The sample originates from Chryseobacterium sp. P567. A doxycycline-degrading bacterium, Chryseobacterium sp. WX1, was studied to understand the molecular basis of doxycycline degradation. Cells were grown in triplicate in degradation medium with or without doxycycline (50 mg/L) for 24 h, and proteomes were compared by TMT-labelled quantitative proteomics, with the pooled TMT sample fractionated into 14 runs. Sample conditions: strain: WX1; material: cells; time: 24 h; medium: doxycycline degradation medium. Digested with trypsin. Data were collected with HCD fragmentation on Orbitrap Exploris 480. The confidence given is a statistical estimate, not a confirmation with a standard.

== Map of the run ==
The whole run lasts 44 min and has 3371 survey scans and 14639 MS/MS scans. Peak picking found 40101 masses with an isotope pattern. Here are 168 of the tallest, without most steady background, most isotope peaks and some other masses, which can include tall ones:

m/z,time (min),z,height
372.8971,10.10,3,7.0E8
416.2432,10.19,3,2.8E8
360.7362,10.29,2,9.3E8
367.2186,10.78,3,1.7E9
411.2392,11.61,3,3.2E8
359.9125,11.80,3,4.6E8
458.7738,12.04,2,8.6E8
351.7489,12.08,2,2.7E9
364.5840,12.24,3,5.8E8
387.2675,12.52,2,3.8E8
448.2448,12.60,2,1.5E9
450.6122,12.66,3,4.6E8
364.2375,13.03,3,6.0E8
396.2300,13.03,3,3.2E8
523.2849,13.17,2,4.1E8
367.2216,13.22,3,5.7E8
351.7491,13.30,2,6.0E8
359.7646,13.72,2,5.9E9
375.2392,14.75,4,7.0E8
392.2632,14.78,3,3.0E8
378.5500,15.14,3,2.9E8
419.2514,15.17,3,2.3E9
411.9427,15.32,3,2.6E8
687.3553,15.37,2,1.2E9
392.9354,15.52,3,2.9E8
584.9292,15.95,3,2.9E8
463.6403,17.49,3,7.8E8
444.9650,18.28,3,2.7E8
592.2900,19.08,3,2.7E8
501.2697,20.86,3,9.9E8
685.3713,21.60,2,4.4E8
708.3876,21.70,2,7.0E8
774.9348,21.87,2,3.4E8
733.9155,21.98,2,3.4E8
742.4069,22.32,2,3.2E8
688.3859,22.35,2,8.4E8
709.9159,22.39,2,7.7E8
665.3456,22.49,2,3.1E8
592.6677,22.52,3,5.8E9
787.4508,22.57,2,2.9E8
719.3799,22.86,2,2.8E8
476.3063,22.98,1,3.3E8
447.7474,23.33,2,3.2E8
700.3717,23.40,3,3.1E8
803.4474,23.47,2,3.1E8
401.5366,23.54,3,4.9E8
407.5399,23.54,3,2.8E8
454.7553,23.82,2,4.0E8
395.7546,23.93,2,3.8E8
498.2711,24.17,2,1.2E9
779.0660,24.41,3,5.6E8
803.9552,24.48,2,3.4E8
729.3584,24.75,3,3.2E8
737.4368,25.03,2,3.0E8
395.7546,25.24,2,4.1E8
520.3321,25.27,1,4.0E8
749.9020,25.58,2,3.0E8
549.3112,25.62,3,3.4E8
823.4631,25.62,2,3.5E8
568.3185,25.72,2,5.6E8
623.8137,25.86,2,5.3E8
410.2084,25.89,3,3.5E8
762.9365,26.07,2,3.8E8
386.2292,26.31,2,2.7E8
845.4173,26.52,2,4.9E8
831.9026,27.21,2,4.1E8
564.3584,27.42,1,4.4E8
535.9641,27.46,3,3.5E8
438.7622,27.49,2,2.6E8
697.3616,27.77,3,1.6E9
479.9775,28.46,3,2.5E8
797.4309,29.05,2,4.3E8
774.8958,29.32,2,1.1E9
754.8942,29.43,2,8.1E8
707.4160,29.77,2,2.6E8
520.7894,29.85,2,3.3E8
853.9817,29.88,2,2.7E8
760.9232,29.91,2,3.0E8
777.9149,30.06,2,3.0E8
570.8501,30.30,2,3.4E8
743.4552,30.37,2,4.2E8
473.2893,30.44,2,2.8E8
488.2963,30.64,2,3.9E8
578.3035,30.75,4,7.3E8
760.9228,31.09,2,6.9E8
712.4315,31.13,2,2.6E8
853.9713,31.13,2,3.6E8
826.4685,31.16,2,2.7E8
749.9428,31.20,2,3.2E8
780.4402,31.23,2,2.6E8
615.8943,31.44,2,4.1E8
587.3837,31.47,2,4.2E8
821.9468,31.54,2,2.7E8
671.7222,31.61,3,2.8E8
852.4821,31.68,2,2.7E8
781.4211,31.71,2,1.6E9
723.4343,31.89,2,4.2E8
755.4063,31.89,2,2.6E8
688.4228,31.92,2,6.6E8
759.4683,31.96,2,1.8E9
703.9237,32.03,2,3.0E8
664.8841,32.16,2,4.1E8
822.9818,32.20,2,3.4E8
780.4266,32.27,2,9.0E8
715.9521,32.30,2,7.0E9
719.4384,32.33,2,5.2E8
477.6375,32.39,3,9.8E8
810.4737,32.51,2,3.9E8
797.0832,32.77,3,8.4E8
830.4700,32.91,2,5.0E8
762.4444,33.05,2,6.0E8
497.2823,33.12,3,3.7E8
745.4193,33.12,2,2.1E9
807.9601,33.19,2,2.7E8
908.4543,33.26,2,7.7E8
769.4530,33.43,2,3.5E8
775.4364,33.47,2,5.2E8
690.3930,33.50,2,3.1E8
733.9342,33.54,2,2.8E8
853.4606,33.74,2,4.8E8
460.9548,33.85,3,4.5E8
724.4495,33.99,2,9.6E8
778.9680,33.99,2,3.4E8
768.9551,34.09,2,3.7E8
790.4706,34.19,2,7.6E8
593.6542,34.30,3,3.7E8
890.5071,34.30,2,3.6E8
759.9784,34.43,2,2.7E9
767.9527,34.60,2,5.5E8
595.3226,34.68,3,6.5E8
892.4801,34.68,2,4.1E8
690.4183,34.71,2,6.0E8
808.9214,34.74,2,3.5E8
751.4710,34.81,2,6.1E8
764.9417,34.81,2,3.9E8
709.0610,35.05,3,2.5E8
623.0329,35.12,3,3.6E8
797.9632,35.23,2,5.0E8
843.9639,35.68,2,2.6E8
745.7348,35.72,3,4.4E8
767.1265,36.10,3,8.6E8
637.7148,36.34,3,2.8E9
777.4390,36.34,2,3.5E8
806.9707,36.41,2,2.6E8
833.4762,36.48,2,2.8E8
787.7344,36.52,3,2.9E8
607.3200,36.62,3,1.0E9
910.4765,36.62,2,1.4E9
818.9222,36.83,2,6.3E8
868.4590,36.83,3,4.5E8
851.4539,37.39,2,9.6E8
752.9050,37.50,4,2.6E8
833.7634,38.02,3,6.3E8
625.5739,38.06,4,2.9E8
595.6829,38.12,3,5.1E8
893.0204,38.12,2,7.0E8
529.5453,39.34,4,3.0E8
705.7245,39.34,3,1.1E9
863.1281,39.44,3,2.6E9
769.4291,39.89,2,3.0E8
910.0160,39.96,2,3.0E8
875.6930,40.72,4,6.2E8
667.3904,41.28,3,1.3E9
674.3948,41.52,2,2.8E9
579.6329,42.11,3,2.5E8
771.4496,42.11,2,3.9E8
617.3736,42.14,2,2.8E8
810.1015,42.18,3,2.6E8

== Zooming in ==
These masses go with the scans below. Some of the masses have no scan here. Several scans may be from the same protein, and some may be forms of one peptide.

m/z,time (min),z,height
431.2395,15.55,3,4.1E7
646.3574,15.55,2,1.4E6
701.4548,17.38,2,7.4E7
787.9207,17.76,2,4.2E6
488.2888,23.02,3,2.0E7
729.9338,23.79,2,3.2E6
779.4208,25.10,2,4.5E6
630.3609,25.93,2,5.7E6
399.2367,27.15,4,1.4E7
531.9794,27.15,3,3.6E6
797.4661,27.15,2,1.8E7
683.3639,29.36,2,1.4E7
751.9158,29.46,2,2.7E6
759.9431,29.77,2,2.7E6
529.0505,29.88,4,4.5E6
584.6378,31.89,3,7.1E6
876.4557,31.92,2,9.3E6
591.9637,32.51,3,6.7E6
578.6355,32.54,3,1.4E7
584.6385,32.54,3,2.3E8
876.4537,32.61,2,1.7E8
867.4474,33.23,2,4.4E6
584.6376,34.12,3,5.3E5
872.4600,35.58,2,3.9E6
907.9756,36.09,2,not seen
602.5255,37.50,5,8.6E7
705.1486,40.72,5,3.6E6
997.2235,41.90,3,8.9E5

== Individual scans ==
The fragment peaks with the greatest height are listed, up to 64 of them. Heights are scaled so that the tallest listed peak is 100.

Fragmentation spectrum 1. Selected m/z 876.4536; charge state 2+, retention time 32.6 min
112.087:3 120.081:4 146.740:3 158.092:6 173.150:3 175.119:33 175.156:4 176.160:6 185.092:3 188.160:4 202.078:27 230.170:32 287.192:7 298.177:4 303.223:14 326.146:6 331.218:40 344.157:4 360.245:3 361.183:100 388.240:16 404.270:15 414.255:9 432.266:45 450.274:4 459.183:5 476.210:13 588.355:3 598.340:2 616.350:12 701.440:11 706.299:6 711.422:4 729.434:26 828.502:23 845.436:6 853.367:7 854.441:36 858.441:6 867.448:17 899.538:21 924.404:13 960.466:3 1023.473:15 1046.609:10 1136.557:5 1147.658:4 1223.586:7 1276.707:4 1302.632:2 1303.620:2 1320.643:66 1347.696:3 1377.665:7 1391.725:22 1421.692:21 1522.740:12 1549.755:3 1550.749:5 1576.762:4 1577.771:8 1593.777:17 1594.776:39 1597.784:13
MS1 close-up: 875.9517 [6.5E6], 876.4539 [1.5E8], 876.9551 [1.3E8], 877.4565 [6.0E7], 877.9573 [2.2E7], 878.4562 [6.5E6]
Top hit: [+229.1629]-TTPSIVAFTEDGER [0.99]
Annotated peaks:
ion	m/z
y3	361.18
y12	1320.64
b2	432.27
b1	331.22
y1	175.12
cleaved tag	230.17
b5	729.43
b6	828.50
b11	1391.73
b7	899.54
y13	1421.69
p-H2O²⁺	867.45
y9	1023.47
a2	404.27
a1	303.22
y4	476.21
y8	924.40
b4	616.35
a5	701.44
b8	1046.61
b2-H2O	414.26
y11	1223.59
y7	853.37
y1-NH3	158.09
y6	706.30
y10	1136.56
y4-NH3	459.18
b9	1147.66
y3-NH3	344.16
b10	1276.71
Imm-F	120.08
int PSI	298.18
b5-H2O	711.42
Imm-R-NH3	112.09
int PS	185.09
a4	588.36
y12-NH3	1303.62
y12-H2O	1302.63
b4-H2O	598.34

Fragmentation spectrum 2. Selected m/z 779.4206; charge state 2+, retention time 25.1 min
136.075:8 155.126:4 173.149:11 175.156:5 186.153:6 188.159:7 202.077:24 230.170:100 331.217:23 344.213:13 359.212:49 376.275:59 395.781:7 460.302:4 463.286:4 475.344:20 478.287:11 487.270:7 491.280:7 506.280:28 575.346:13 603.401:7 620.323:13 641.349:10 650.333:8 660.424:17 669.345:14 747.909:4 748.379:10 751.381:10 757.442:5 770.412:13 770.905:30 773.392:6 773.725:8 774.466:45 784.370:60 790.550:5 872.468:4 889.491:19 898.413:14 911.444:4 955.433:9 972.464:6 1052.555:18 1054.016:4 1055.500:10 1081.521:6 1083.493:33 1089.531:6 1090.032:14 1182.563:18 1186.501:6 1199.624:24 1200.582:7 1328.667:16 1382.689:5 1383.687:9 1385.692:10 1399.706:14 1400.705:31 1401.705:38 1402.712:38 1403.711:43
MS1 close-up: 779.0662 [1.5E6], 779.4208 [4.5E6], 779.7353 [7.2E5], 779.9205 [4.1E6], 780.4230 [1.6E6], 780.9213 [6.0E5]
Top hit: [+229.1629]-EFYDNGQVK[+229.1629] [0.99]
Annotated peaks:
ion	m/z
cleaved tag	230.17
b4	784.37
y1	376.28
b1	359.21
y5	774.47
b7	1083.49
p-NH3²⁺	770.91
b2	506.28
y8	1199.62
a1	331.22
y2	475.34
y6	889.49
b8	1182.56
y7	1052.56
y4	660.42
b3	669.35
b5	898.41
p-H2O²⁺	770.41
a2	478.29
a7	1055.50
a3	641.35
b6	955.43
Imm-Y	136.08
y3	603.40
y5-NH3	757.44
y6-NH3	872.47
Further peaks fit a co-eluting peptide: [+229.1629]-NFEQYC[+57.0215]DTEEGK[+229.1629]K[+229.1629], 3+, precursor 779.07. Ions: b2 491.28, b3 620.32, b4 748.38, y3 790.55, b5 911.44, b7 1186.50

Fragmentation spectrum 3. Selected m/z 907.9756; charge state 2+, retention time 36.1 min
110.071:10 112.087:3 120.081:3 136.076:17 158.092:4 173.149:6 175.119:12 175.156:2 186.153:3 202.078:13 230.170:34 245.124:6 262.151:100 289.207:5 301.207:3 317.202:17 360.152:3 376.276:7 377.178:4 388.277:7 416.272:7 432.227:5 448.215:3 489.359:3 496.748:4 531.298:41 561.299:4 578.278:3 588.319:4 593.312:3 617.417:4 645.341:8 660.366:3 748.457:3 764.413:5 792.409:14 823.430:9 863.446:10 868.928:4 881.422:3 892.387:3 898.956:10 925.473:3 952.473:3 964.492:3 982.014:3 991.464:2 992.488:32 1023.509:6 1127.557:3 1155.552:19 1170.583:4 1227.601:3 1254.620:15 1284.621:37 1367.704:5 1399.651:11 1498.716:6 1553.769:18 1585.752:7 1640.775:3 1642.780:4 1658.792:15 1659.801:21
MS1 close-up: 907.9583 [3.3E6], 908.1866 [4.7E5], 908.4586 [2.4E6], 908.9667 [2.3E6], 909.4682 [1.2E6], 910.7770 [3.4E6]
Top hit: [+229.1629]-AYESNSWMGALK[+229.1629] [0.90]
Annotated peaks:
ion	m/z
cleaved tag	230.17
Imm-Y	136.08
y1	376.28
y4	617.42
b1	301.21
y5	748.46
b3	593.31
y2	489.36
b6	881.42

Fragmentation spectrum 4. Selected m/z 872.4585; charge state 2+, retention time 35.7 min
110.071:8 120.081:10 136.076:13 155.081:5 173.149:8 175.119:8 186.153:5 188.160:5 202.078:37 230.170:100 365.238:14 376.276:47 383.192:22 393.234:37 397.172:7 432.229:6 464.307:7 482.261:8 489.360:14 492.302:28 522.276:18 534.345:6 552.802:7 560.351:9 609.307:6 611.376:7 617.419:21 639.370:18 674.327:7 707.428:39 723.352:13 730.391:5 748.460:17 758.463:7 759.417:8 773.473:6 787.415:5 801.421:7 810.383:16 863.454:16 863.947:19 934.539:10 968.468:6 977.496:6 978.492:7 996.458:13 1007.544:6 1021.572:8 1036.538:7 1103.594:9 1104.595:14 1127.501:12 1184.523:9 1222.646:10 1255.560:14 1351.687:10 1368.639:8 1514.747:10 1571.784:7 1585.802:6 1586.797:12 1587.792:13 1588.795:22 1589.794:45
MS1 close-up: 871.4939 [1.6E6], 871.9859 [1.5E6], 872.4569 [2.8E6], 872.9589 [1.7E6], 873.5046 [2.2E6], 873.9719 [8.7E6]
Against scan 3, the neutral mass is about 71.03 Da lighter. The peaks in common include scan 3's y1, y2, y4 and y5. Moved by the same mass: scan 3's b3 to 522.28 (b2 here), b6 to 810.38 (b5 here).
Top hit: [+229.1629]-YESNSWMGALK[+229.1629] [0.99]
Annotated peaks:
ion	m/z
cleaved tag	230.17
y1	376.28
b1	393.23
y4	617.42
p-NH3²⁺	863.95
b2	522.28
y5	748.46
b5	810.38
p-H2O²⁺	863.45
y2	489.36
b9	1255.56
a1	365.24
b6	996.46
Imm-Y	136.08
b4	723.35
b7	1127.50
y9	1222.65
y10	1351.69
y6	934.54
b8	1184.52
y7	1021.57
b10	1368.64
b3	609.31
a6	968.47

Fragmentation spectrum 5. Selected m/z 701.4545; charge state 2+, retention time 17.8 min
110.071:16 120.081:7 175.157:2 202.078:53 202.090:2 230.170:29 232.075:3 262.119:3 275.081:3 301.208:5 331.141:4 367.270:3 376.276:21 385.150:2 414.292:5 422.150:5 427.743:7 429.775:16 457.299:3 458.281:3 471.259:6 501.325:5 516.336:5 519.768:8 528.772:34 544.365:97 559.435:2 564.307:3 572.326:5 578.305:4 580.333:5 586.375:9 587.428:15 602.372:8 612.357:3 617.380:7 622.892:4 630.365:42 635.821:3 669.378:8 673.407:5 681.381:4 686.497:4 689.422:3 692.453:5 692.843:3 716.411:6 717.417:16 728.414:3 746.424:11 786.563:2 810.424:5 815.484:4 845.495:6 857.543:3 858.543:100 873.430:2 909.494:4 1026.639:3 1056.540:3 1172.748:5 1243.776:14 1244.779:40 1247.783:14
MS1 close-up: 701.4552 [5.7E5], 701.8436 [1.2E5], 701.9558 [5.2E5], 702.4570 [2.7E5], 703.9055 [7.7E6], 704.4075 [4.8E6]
Top hit: [+229.1629]-K[+229.1629]VGDPAK[+229.1629] [0.65]; something else [0.35]
Annotated peaks:
ion	m/z
b4	858.54
y3	544.37
cleaved tag	230.17
y1	376.28
b4²⁺	429.78
b1	587.43
y5	716.41
p-H2O²⁺	692.45
b2	686.50
y6	815.48
b6	1026.64
a1	559.44

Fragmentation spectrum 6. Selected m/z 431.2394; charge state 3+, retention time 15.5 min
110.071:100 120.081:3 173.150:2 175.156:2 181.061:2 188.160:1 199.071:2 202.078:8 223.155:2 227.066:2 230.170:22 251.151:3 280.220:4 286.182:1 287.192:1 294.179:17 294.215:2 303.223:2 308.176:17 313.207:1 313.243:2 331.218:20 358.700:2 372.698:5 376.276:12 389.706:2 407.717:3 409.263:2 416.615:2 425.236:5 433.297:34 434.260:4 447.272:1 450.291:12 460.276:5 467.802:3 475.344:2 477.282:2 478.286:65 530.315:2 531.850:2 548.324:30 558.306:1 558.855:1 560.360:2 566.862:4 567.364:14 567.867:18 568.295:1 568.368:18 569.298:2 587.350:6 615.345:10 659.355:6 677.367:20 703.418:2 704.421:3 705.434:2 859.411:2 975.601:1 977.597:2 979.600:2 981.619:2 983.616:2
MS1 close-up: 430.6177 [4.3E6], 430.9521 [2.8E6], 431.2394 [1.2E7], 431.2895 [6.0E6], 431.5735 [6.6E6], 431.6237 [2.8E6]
Top hit: [+229.1629]-TFHEDGK[+229.1629] [0.99]
Annotated peaks:
ion	m/z
Imm-H	110.07
b2	478.29
y2	433.30
y3	548.32
cleaved tag	230.17
y4	677.37
b1	331.22
b3²⁺	308.18
a2	450.29
y1	376.28
b3	615.35
a3	587.35
y4-H2O	659.36
b4²⁺	372.70
b2-H2O	460.28
p-H2O³⁺	425.24
y5²⁺	407.72
Imm-F	120.08
a1	303.22
y3-H2O	530.32
b5	859.41

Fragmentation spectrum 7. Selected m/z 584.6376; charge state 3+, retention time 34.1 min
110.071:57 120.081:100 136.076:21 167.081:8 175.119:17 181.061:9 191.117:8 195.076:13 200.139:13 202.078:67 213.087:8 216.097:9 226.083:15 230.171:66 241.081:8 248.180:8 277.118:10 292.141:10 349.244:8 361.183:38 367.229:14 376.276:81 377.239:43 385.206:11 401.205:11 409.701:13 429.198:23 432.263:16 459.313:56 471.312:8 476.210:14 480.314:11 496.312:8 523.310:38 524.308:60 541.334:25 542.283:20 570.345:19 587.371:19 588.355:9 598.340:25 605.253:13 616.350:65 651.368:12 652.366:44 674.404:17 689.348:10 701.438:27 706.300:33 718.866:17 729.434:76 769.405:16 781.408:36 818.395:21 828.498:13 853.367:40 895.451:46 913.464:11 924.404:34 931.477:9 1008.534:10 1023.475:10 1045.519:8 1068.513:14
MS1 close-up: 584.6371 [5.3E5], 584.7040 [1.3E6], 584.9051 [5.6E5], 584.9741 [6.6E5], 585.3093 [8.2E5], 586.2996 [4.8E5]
Same neutral mass as scan 1, in a different charge state, but 2 min later. Recurring here: scan 1's b6, y1, y3, y4, y6, y7, y8 and y9.
Top hit: [+229.1629]-TTPSIVAFTEDGER [0.99]
Annotated peaks:
ion	m/z
Imm-F	120.08
b5	729.43
cleaved tag	230.17
b4	616.35
y7	853.37
y3	361.18
y8	924.40
y6	706.30
a5	701.44
b4-H2O	598.34
y1	175.12
b2	432.26
y4	476.21
y5	605.25
b6	828.50
y9	1023.48
a4	588.36

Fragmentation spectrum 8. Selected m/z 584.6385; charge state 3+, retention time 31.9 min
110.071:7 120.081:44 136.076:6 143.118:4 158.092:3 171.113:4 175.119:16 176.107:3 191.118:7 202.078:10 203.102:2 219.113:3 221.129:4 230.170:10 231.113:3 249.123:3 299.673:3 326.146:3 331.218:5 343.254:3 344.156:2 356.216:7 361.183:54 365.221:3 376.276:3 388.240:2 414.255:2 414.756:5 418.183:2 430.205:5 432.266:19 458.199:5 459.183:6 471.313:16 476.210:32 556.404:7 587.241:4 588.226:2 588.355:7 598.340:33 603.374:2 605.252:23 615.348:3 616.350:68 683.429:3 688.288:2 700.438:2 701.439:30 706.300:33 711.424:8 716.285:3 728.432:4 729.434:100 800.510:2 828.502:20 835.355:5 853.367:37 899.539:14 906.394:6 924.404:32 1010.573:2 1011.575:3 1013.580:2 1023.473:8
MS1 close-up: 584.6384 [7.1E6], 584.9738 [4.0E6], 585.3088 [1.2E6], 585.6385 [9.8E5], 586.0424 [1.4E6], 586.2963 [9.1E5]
Same neutral mass as scan 1, at another charge. Recurring here: scan 1's b7, y1, y3, y4, y6, y7, y8 and y9.
Top hit: [+229.1629]-TTPSIVAFTEDGER [0.99]
Annotated peaks:
ion	m/z
b5	729.43
b4	616.35
y3	361.18
Imm-F	120.08
y7	853.37
y6	706.30
b4-H2O	598.34
y8	924.40
y4	476.21
a5	701.44
y5	605.25
b6	828.50
b2	432.27
y1	175.12
b7	899.54
cleaved tag	230.17
y9	1023.47
b5-H2O	711.42
a4	588.36
int AF-CO	191.12
y8-H2O	906.39
y4-NH3	459.18
y7-H2O	835.36
y4-H2O	458.20
b1	331.22
int FT-CO	221.13
int VA-CO	143.12
y5-H2O	587.24
int VA	171.11
int FT	249.12
y1-NH3	158.09
int PSIVAF	615.35
int AF	219.11
int FT-H2O	231.11
b2-H2O	414.26
a6	800.51
y5-NH3	588.23
y3-NH3	344.16
y6-H2O	688.29
y7-H2O²⁺	418.18

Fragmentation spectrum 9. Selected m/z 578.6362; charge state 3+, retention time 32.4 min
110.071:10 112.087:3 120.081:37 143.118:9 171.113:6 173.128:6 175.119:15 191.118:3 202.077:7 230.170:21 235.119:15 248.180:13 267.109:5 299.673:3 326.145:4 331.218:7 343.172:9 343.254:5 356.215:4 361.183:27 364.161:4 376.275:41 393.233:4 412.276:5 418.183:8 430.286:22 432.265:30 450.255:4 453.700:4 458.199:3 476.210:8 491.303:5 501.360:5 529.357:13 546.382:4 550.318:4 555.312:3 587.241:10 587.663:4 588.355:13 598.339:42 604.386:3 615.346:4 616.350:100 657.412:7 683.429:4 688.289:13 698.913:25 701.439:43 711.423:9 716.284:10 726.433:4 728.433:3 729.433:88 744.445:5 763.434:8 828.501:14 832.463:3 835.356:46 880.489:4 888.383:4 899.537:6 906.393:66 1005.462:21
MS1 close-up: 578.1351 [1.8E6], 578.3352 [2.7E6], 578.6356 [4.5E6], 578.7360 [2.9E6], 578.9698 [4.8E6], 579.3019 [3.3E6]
Top hit: no reliable match

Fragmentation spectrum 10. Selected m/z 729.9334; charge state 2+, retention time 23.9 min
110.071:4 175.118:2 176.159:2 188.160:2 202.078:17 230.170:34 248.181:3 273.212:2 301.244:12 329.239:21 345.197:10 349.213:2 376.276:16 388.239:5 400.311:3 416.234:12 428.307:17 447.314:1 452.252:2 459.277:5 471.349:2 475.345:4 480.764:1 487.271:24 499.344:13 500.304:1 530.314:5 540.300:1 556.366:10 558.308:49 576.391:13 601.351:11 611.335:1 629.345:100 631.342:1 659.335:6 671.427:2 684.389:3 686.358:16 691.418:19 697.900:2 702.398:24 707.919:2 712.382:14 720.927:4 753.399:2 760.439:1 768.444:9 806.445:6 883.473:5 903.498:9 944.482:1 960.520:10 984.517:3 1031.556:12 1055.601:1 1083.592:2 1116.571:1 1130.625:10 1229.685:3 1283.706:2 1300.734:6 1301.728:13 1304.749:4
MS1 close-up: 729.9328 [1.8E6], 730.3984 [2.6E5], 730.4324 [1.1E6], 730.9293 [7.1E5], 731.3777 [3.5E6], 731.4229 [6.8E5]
Top hit: [+229.1629]-VVAGPN[+0.9840]DTVK[+229.1629] [0.99]
Annotated peaks:
ion	m/z
cleaved tag	230.17
b1	329.24
y4	691.42
b2	428.31
y1	376.28
y3	576.39
b3	499.34
a1	301.24
y8	1031.56
y9	1130.63
y7	960.52
b4	556.37
b6	768.44
y6	903.50
y5	806.45
b7	883.47
p-H2O²⁺	720.93
y2	475.35
b8	984.52
a2	400.31
b9	1083.59
y6²⁺	452.25
a3	471.35
y7²⁺	480.76

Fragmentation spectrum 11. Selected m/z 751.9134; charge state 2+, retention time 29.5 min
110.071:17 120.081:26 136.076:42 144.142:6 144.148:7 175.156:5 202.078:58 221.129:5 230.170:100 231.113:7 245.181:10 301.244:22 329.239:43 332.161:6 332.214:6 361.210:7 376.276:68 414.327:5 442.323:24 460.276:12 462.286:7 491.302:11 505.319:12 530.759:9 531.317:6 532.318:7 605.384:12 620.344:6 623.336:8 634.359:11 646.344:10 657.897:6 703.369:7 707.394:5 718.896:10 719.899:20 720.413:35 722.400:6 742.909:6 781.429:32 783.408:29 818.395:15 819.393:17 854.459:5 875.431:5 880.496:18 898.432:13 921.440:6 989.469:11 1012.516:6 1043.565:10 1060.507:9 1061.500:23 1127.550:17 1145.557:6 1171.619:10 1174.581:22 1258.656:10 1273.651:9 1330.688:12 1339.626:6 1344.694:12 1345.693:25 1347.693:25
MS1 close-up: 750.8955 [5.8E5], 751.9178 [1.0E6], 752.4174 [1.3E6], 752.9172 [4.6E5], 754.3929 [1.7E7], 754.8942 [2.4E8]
Top hit: [+229.1629]-VIYDYEDK[+229.1629] [0.99]
Annotated peaks:
ion	m/z
cleaved tag	230.17
y1	376.28
b1	329.24
Imm-Y	136.08
b4	720.41
y4	783.41
b2	442.32
y6	1061.50
y7	1174.58
a1	301.24
b7	1127.55
y5	898.43
b3	605.38
y2	491.30
p-H2O²⁺	742.91
y3	620.34
b6	1012.52
a2	414.33

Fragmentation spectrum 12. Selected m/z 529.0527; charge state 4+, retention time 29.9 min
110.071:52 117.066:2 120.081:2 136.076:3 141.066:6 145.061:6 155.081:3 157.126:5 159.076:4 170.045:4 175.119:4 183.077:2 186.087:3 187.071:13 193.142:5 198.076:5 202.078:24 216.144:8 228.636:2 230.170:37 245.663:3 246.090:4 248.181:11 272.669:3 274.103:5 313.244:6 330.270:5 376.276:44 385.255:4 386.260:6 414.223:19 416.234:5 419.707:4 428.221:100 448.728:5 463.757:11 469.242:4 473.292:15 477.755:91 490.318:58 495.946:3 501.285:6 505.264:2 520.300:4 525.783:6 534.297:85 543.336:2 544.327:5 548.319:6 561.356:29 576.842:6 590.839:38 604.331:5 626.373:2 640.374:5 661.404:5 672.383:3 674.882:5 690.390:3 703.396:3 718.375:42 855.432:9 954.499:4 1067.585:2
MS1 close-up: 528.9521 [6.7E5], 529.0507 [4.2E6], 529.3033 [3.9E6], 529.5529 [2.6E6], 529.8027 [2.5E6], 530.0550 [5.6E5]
Top hit: [+229.1629]-SMGVNHVLLVSGEANK[+229.1629] [0.99]
Annotated peaks:
ion	m/z
b6²⁺	428.22
b7²⁺	477.76
b8²⁺	534.30
y2	490.32
Imm-H	110.07
y1	376.28
b5	718.38
b9²⁺	590.84
cleaved tag	230.17
y3	561.36
y2-NH3	473.29
int GE	187.07
b6	855.43
b8-NH3²⁺	525.78
int SG	145.06
y3-NH3	544.33
b11-H2O²⁺	674.88
b10²⁺	640.37
b4	604.33
int SGE	274.10
b7-NH3²⁺	469.24
b7	954.50
b6-NH3²⁺	419.71
int GE-CO	159.08
y2²⁺	245.66
y4-H2O	672.38
y3-NH3²⁺	272.67
int AN	186.09
b12-H2O²⁺	703.40
int SG-CO	117.07
b3	505.26
b8	1067.59

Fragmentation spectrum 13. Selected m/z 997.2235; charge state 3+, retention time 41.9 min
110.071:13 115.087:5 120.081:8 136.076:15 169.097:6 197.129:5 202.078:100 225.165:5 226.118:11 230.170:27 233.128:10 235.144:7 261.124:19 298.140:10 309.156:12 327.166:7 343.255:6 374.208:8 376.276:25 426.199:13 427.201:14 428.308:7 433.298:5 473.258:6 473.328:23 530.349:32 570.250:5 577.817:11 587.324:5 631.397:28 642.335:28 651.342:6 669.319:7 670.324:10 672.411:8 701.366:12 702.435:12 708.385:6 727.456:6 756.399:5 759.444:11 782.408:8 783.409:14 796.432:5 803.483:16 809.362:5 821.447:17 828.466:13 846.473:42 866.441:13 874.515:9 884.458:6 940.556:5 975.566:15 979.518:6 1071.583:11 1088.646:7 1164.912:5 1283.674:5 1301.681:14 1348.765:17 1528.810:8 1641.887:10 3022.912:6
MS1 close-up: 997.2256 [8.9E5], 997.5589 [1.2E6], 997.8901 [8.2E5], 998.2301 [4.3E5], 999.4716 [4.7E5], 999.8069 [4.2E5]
Top hit: [+229.1629]-IELSSSPQTEINLPYITATATGPK[+229.1629] [0.99]
Annotated peaks:
ion	m/z
b6	846.47
y3	530.35
y4	631.40
cleaved tag	230.17
y1	376.28
y2	473.33
int PY	261.12
y11	1348.77
y6	803.48
Imm-Y	136.08
y8	975.57
b10	1301.68
b6-H2O	828.47
y5	702.44
int PQT-H2O	309.16
int PQ	226.12
b8	1071.58
b5	759.44
int PY-CO	233.13
b13	1641.89
y7	874.52
b12	1528.81
b4	672.41
int LPY	374.21
y9	1088.65
int PQT	327.17
b1	343.26
b10-H2O	1283.67

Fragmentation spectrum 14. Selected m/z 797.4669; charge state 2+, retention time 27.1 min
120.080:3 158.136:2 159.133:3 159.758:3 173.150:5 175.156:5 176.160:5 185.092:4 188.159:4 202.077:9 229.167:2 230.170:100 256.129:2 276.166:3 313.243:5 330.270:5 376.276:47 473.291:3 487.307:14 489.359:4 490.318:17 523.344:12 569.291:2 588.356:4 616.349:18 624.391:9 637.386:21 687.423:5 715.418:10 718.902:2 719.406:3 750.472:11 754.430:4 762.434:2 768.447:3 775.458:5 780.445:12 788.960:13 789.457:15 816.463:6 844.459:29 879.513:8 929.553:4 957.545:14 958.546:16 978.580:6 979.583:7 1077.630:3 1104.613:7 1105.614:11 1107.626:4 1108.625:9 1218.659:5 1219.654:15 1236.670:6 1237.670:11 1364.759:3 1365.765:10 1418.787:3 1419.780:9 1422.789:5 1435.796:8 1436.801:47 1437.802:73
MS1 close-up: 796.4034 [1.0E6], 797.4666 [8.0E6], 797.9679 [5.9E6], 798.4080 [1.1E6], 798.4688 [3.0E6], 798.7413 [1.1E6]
Top hit: K[+229.1629]EEVEIFNK[+229.1629] [0.85]; [+229.1629]-KEEVEIFNK[+229.1629] [0.15]
Annotated peaks (top candidate):
ion	m/z
cleaved tag	230.17
y1	376.28
b5	844.46
y3	637.39
b3	616.35
y2	490.32
b6 isotope	958.55
p-NH3²⁺ isotope	789.46
b6	957.55
b2	487.31
p-NH3²⁺	788.96
y4	750.47
b4	715.42
y5	879.51
b7	1104.61
a5	816.46
y8	1236.67
y6	978.58
a1	330.27
a4	687.42
b8	1218.66
a3	588.36
y7	1107.63
a6	929.55
y2-NH3	473.29
Imm-F	120.08

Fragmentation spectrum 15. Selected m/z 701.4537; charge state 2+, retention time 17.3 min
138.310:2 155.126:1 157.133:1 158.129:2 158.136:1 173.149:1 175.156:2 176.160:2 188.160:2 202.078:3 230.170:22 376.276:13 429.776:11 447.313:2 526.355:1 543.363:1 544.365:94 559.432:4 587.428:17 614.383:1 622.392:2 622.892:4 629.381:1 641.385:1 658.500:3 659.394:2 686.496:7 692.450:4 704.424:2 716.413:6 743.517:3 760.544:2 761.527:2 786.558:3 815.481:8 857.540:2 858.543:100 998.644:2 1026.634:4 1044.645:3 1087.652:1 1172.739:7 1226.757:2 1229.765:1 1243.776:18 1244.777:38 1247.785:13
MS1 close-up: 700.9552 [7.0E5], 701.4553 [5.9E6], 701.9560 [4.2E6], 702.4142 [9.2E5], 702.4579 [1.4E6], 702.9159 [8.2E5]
Top hit: [+229.1629]-K[+229.1629]VGDPAK[+229.1629] [0.99]
Annotated peaks:
ion	m/z
b4	858.54
y3	544.37
cleaved tag	230.17
b1	587.43
y1	376.28
b4²⁺	429.78
y6	815.48
b2	686.50
y5	716.41
b6	1026.63
p-H2O²⁺	692.45
a1	559.43
b3	743.52
a2	658.50
y2	447.31
a6	998.64
y4	659.39
y3-H2O	526.36
y4-H2O	641.39

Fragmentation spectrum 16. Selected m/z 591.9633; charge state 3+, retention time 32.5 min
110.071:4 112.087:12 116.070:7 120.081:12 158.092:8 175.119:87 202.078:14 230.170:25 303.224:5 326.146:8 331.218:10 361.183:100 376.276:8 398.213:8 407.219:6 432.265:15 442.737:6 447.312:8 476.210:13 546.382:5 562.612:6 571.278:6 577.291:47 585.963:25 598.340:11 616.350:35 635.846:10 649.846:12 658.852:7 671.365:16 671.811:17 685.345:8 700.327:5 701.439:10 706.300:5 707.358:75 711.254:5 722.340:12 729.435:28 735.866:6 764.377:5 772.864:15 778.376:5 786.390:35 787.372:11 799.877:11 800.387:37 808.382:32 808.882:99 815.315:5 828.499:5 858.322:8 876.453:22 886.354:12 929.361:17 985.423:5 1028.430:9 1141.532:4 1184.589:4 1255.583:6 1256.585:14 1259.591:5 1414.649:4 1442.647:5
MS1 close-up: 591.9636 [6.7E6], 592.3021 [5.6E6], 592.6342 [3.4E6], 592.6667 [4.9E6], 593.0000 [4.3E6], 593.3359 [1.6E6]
Compared with scan 8, this peptide measures about 21.97 Da heavier. Shared peaks include that scan's b1, b2, b4, b5, b6, y1, y3 and y4.
Top hit: [+229.1629]-TTPSIVAFTEDGER with a sodium ion in place of a proton (+21.982 Da); the site is not settled [0.90]
Annotated peaks:
ion	m/z
y3	361.18
y1	175.12
b4	616.35
b5	729.44
p-H2O³⁺	585.96
cleaved tag	230.17
y8-NH3	929.36
y12²⁺	671.81
b2	432.27
y4	476.21
Imm-R-NH3	112.09
y13²⁺	722.34
Imm-F	120.08
b4-H2O	598.34
b1	331.22
a5	701.44
y9-NH3	1028.43
y7-NH3	858.32
y1-NH3	158.09
y6-NH3	711.25
a1	303.22
b6	828.50

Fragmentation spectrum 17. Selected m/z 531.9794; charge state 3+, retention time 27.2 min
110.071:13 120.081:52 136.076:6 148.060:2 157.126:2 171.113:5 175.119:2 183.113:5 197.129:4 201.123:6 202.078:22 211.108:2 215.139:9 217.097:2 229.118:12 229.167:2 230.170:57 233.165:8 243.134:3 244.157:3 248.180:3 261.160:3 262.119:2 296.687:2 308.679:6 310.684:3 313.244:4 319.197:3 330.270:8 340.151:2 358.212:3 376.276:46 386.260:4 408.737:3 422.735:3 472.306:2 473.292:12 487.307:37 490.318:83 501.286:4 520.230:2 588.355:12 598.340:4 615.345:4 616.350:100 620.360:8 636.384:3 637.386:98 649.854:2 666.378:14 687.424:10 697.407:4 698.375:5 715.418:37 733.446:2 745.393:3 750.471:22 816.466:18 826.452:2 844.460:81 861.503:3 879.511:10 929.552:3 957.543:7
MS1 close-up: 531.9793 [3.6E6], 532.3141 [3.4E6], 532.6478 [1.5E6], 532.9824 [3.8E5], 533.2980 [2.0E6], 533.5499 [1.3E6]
The same neutral mass as scan 14, at another charge and at about the same time. The peaks in common include scan 14's b4, b5, b6, y1, y2, y3, y4 and y5.
Top hit: K[+229.1629]EEVEIFNK[+229.1629] [0.90]; [+229.1629]-KEEVEIFNK[+229.1629] [0.05]
Annotated peaks (top candidate):
ion	m/z
b3	616.35
y3	637.39
y2	490.32
b5	844.46
cleaved tag	230.17
Imm-F	120.08
y1	376.28
b2	487.31
b4	715.42
y4	750.47
a5	816.47
a3	588.36
y2-NH3	473.29
int EV	229.12
a4	687.42
y5	879.51
int EI-CO	215.14
a1	330.27
int IF-CO	233.17
y3-NH3	620.36
b6	957.54
int EV-CO	201.12
b3²⁺	308.68
b4-H2O	697.41
b3-H2O	598.34
b4²⁺	358.21
a6	929.55
b2²⁺	244.16
int EI	243.13
y5-H2O	861.50
y3²⁺	319.20
b5²⁺	422.74
y3-NH3²⁺	310.68
int IF	261.16
y2-H2O	472.31
b5-H2O	826.45
int FN	262.12
y4-NH3	733.45
int EV-H2O	211.11

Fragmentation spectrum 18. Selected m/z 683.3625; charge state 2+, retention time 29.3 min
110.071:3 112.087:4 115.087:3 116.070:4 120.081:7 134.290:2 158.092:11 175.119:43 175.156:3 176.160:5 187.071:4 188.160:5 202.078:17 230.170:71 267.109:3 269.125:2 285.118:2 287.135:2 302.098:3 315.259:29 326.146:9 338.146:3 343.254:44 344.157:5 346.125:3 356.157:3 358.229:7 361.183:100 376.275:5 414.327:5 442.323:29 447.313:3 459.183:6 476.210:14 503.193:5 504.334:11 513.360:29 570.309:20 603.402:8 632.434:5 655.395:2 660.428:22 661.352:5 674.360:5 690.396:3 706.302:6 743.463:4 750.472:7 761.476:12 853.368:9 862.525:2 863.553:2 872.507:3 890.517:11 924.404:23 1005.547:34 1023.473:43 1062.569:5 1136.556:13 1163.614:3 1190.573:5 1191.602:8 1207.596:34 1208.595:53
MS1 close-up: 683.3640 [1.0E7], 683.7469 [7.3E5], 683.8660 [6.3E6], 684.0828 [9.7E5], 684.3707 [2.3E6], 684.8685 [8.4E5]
Relative to scan 7, the neutral mass is about 386.18 Da lighter. The peaks in common include that scan's y1, y3, y4, y6, y7, y8 and y9. Shifted by that mass: scan 7's b5 to 343.25 (b1 here), b6 to 442.32 (b2 here).
Top hit: [+229.1629]-IVAFTEDGER [0.99]
Annotated peaks:
ion	m/z
y3	361.18
cleaved tag	230.17
b1	343.25
y9	1023.47
y1	175.12
b7	1005.55
a1	315.26
b3	513.36
b2	442.32
y8	924.40
b4	660.43
y4	476.21
b5	761.48
y1-NH3	158.09
b6	890.52
y7	853.37
b9	1191.60
Imm-F	120.08
y6	706.30
y4-NH3	459.18
a4	632.43
b8	1062.57
p-H2O²⁺	674.36
y3-NH3	344.16
a2	414.33
Imm-R-NH3	112.09
int GE	187.07
b5-H2O	743.46
a9	1163.61
int TED	346.13
int EDG	302.10
b6-H2O	872.51
y2-NH3	287.14
a6	862.53

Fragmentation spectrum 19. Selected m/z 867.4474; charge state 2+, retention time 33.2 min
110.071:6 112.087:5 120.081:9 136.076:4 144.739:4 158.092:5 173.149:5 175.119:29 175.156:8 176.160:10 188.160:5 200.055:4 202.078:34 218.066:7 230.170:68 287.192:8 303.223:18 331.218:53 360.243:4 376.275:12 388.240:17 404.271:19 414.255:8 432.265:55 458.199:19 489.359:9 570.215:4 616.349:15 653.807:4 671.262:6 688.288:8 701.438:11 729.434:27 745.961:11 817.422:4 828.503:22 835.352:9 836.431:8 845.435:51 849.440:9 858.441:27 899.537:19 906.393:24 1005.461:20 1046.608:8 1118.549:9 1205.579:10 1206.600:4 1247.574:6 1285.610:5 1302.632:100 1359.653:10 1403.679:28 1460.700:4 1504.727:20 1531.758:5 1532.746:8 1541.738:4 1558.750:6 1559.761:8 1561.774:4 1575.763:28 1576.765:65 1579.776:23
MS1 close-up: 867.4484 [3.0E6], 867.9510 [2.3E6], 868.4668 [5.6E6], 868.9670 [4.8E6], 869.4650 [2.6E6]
Top hit: [+229.1629]-TTPSIVAFTED[-18.0106]GER [0.50]; [+229.1629]-TTPSIVAFTEDGE[-18.0106]R [0.35]; something else [0.15]
Annotated peaks (top candidate):
ion	m/z
y12	1302.63
cleaved tag	230.17
b2	432.27
b1	331.22
y1	175.12
y13	1403.68
p-H2O²⁺	858.44
b5	729.43
y8	906.39
b6	828.50
y9	1005.46
y4	458.20
b7	899.54
a2	404.27
a1	303.22
b4	616.35
a5	701.44
y11	1205.58
y10	1118.55
y7	835.35
Imm-F	120.08
y6	688.29
b8	1046.61
b2-H2O	414.26
y6-NH3	671.26
y1-NH3	158.09
Imm-R-NH3	112.09
y12-NH3	1285.61
y5-NH3	570.22

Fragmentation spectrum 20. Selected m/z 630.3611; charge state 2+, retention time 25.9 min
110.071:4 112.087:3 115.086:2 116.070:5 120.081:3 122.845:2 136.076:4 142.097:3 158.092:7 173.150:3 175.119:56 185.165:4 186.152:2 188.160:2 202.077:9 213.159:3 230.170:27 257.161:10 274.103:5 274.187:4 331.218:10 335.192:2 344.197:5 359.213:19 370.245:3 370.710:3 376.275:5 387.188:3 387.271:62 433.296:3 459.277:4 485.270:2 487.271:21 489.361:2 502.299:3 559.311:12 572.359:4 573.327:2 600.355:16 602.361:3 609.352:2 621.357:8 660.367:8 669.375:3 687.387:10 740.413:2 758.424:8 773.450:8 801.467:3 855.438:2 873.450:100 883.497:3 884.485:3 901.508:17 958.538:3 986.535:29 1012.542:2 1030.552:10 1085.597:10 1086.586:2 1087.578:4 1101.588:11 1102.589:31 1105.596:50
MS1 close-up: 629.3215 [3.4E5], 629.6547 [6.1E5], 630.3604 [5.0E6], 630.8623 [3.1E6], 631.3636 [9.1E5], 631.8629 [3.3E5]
Top hit: [+229.1629]-EQLSADLVR [0.99]
Annotated peaks:
ion	m/z
b6	873.45
y3	387.27
y1	175.12
b7	986.54
cleaved tag	230.17
b2	487.27
b1	359.21
y8	901.51
b3	600.36
b4	687.39
b8	1085.60
y2-NH3	257.16
a1	331.22
y7	773.45
y6	660.37
b5	758.42
p-H2O²⁺	621.36
y1-NH3	158.09
int SAD	274.10
a2	459.28
a3	572.36
int LV-CO	185.17
y2	274.19
y3-NH3	370.25
y4	502.30
Imm-R-NH3	112.09
y8-NH3	884.49
a7	958.54
int LV	213.16
b4-H2O	669.38
int LSAD	387.19
y8-H2O	883.50
y4-NH3	485.27
b6-H2O	855.44
b5-H2O	740.41

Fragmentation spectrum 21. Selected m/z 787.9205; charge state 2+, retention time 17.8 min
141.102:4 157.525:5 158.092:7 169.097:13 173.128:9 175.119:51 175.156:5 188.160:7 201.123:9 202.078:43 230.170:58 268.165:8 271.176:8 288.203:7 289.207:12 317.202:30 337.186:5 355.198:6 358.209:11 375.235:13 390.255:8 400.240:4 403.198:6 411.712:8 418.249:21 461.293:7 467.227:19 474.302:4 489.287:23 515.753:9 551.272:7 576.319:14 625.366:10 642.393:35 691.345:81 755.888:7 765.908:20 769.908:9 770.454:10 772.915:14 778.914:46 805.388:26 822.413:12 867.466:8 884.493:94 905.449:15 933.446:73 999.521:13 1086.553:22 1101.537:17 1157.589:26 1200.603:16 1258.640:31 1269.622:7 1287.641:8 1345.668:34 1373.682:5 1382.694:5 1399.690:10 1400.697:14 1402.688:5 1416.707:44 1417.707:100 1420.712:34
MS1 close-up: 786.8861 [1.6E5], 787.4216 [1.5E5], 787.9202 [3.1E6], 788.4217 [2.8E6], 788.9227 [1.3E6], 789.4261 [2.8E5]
Top hit: [+229.1629]-STASDNQPAVSIR [0.99]
Annotated peaks:
ion	m/z
y8	884.49
b5	691.35
b7	933.45
cleaved tag	230.17
y1	175.12
p-H2O²⁺	778.91
y6	642.39
y12	1258.64
b1	317.20
y11	1157.59
b6	805.39
b3	489.29
y10	1086.55
b2	418.25
b9	1101.54
b10	1200.60
a7	905.45
b4	576.32
y3	375.24
int PA	169.10
y9	999.52
a1	289.21
y3-NH3	358.21
y7	770.45
y6-NH3	625.37
int SI-CO	173.13
int SI	201.12
b11	1287.64
a2	390.26
int PAV	268.17
y2-NH3	271.18
y8-NH3	867.47
y2	288.20
b11-H2O	1269.62
a3	461.29
y1-NH3	158.09
int PAVS	355.20
y4	474.30
int PA-CO	141.10
b2-H2O	400.24

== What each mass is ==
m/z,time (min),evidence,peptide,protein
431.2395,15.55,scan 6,[+229.1629]-TFHEDGK[+229.1629],Toxin-antitoxin system YwqK family antitoxin (A0A411DRZ7)
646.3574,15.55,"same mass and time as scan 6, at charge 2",[+229.1629]-TFHEDGK[+229.1629],Toxin-antitoxin system YwqK family antitoxin (A0A411DRZ7)
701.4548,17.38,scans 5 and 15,[+229.1629]-K[+229.1629]VGDPAK[+229.1629],dnaK
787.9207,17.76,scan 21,[+229.1629]-STASDNQPAVSIR,dnaK
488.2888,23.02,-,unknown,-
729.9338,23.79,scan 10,[+229.1629]-VVAGPN[+0.9840]DTVK[+229.1629],dnaK
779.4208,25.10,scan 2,[+229.1629]-EFYDNGQVK[+229.1629],Toxin-antitoxin system YwqK family antitoxin (A0A411DRZ7)
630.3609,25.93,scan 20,[+229.1629]-EQLSADLVR,dnaK
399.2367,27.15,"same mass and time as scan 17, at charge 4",K[+229.1629]EEVEIFNK[+229.1629] (site uncertain),dnaK
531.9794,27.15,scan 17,K[+229.1629]EEVEIFNK[+229.1629] (site uncertain),dnaK
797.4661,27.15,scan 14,K[+229.1629]EEVEIFNK[+229.1629] (site uncertain),dnaK
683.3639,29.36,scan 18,[+229.1629]-IVAFTEDGER,dnaK
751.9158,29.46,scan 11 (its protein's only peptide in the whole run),[+229.1629]-VIYDYEDK[+229.1629],TonB-dependent receptor (A0A411DT84) (rests on one peptide)
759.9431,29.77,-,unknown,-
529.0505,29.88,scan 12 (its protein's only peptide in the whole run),[+229.1629]-SMGVNHVLLVSGEANK[+229.1629],Tyrosine lyase ThiH (A0A1N7PLT7) (rests on one peptide)
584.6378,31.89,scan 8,[+229.1629]-TTPSIVAFTEDGER,dnaK
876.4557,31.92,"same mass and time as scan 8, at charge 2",[+229.1629]-TTPSIVAFTEDGER,dnaK
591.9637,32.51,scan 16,[+229.1629]-TTPSIVAFTEDGER with a sodium ion in place of a proton (+21.982 Da) (unlocalised),dnaK
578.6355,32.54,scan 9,unknown,-
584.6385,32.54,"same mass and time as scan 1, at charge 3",[+229.1629]-TTPSIVAFTEDGER,dnaK
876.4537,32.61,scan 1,[+229.1629]-TTPSIVAFTEDGER,dnaK
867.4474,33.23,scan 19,[+229.1629]-TTPSIVAFTED[-18.0106]GER (site uncertain),dnaK
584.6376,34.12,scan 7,[+229.1629]-TTPSIVAFTEDGER,dnaK
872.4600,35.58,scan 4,[+229.1629]-YESNSWMGALK[+229.1629],T9SS type A sorting domain-containing protein (A0A411DTB4)
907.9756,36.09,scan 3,[+229.1629]-AYESNSWMGALK[+229.1629],T9SS type A sorting domain-containing protein (A0A411DTB4)
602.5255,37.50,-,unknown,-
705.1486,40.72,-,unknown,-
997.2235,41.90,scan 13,[+229.1629]-IELSSSPQTEINLPYITATATGPK[+229.1629],dnaK

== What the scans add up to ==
- Scans 1, 7, 8, 10, 13, 14, 15, 16, 17, 18, 19, 20 and 21: 8 peptides of Chaperone protein DnaK (dnaK, A0A0N0ZVN3, Chryseobacterium indologenes). These scans cover residues 35-55, 91-100, 265-288, 300-308, 421-433 and 524-532 of its 633 residues. Scan 5 may belong here too.
- Scans 2 and 6: 2 peptides of Toxin-antitoxin system YwqK family antitoxin (EU348_18820, A0A411DRZ7, Chryseobacterium indologenes). These scans cover residues 34-42 and 135-141 of its 206 residues.
- Scans 3 and 4: 2 peptides of T9SS type A sorting domain-containing protein (EU348_21700, A0A411DTB4, Chryseobacterium indologenes). These scans cover residues 318-329 of its 436 residues.